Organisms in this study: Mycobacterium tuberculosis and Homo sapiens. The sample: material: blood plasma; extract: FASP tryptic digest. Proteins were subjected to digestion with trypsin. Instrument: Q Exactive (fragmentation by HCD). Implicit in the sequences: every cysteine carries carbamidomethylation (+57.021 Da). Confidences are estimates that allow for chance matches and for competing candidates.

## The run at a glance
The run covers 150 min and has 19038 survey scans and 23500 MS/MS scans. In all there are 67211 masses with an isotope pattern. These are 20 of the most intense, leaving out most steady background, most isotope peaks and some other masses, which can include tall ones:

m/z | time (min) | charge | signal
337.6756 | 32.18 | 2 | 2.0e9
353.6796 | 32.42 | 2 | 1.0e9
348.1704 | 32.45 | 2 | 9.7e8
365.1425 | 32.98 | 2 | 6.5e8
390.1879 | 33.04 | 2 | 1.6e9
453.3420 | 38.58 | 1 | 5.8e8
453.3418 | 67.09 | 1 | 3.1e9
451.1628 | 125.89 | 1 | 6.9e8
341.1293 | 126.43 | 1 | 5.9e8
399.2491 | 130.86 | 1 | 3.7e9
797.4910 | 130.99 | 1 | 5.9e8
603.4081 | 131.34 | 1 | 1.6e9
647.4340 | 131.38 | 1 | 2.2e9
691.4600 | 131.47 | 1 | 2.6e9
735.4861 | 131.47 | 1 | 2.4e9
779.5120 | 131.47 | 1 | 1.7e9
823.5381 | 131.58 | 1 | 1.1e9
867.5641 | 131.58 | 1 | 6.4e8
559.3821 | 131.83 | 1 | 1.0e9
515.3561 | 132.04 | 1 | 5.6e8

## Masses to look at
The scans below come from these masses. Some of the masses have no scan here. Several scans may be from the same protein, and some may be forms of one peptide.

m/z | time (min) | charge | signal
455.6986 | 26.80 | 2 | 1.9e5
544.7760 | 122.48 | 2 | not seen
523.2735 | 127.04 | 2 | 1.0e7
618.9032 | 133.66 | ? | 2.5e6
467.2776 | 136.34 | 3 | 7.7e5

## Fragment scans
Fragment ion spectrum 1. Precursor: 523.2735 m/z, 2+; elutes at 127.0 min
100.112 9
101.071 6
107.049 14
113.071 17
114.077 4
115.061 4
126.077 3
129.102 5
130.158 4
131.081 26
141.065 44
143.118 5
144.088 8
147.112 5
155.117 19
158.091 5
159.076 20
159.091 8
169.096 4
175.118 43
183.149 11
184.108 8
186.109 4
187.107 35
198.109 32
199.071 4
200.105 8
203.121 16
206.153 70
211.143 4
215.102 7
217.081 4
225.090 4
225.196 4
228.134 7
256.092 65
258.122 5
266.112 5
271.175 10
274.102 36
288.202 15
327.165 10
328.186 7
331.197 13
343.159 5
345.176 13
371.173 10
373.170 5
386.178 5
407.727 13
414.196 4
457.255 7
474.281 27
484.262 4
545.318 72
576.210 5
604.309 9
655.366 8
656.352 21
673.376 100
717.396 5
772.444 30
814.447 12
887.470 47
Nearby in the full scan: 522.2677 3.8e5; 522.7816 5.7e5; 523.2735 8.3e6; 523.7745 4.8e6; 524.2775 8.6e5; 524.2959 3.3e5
Best candidate: GTDVQAWIR, probability 99%
Protein: Lysozyme C (LYZ, P00698, Gallus gallus), a common contaminant
Annotated peaks:
mz,ion
101.071,imm Q
131.081,a2
141.065,b2-H2O
158.091,y1-NH3
159.076,b2
159.091,imm W
175.118,y1
187.107,int(DV-CO)
199.071,int(TD-H2O)
215.102,int(DV)
217.081,int(TD)
228.134,int(VQ)
256.092,b3-H2O
258.122,int(AW)
271.175,y2-NH3
274.102,b3
288.202,y2
343.159,int(DVQ)
345.176,a4
373.170,b4
386.178,int(QAW)
414.196,int(DVQA)
457.255,y3-NH3
474.281,y3
545.318,y4
656.352,y5-NH3
673.376,y5
772.444,y6
887.470,y7

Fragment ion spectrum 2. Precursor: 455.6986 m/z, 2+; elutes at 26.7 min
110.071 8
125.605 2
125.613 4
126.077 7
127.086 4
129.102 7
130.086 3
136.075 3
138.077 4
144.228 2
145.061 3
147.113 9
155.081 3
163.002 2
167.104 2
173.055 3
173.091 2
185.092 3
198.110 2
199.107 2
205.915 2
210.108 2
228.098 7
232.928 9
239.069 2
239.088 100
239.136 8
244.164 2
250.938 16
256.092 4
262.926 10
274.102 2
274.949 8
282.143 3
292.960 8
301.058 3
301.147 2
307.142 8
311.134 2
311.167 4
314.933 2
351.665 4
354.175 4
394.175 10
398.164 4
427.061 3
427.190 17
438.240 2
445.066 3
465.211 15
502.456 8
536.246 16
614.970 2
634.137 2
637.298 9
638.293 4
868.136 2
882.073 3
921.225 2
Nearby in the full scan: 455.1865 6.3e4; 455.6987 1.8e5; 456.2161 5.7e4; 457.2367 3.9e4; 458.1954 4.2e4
Best candidate: DGTTAASCK, probability 99%
Protein: Mucin-5B (MUC5B, Q9HC84)
Annotated peaks:
mz,ion
129.102,y1-H2O
130.086,y1-NH3
145.061,a2
147.113,y1
173.055,b2
256.092,b3-H2O
274.102,b3
307.142,y2
394.175,y3
465.211,y4
536.246,y5
637.298,y6

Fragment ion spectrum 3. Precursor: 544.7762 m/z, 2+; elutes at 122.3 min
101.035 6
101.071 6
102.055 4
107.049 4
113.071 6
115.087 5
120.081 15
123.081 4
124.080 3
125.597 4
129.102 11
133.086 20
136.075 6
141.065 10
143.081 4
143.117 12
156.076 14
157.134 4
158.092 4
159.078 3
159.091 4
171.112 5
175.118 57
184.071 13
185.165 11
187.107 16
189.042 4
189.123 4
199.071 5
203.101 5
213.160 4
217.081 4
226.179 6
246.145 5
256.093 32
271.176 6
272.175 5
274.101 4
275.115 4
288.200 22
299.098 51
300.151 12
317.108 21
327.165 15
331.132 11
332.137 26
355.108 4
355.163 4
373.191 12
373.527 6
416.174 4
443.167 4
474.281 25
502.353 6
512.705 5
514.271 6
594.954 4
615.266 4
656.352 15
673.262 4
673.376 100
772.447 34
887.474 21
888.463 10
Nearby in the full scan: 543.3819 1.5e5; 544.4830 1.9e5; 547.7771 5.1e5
Compared with scan 1, this peptide measures about 43.01 Da heavier. The peaks in common include that scan's y1, y2, y3, y5, y6 and y7. Shifted by that mass: that scan's b3 to 317.108, b4 to 416.174.
Best candidate: (carb)-GTDVQAWIR, probability 90%
Protein: Lysozyme C (LYZ, P00698, Gallus gallus), a common contaminant
Annotated peaks:
mz,ion
101.035,b1
101.071,imm Q
158.092,y1-NH3
159.091,imm W
175.118,y1
184.071,b2-H2O
199.071,int(TD-H2O)
217.081,int(TD)
271.176,y2-NH3
288.200,y2
299.098,b3-H2O
317.108,b3
416.174,b4
474.281,y3
615.266,b6
656.352,y5-NH3
673.376,y5
772.447,y6
887.474,y7

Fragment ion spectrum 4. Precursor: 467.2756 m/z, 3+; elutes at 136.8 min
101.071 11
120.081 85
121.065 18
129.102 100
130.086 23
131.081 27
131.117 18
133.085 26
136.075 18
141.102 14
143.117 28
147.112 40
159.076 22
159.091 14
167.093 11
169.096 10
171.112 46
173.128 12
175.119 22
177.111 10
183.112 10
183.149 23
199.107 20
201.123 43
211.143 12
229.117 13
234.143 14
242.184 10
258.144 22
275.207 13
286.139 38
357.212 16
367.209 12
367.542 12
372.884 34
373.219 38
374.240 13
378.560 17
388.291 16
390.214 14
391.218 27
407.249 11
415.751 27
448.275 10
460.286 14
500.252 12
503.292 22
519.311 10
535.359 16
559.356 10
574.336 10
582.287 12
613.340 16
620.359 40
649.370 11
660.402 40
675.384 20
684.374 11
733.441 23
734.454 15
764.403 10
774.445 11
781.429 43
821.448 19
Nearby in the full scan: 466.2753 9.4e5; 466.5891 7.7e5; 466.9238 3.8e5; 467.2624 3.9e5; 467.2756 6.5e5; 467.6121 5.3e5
Best candidate: no confident match

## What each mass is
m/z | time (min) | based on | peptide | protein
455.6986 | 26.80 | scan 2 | DGTTAASCK | MUC5B
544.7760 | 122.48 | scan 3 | (carb)-GTDVQAWIR | LYZ of Gallus gallus, a contaminant
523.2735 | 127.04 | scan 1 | GTDVQAWIR | LYZ of Gallus gallus, a contaminant
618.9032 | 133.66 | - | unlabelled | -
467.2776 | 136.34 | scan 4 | unlabelled | -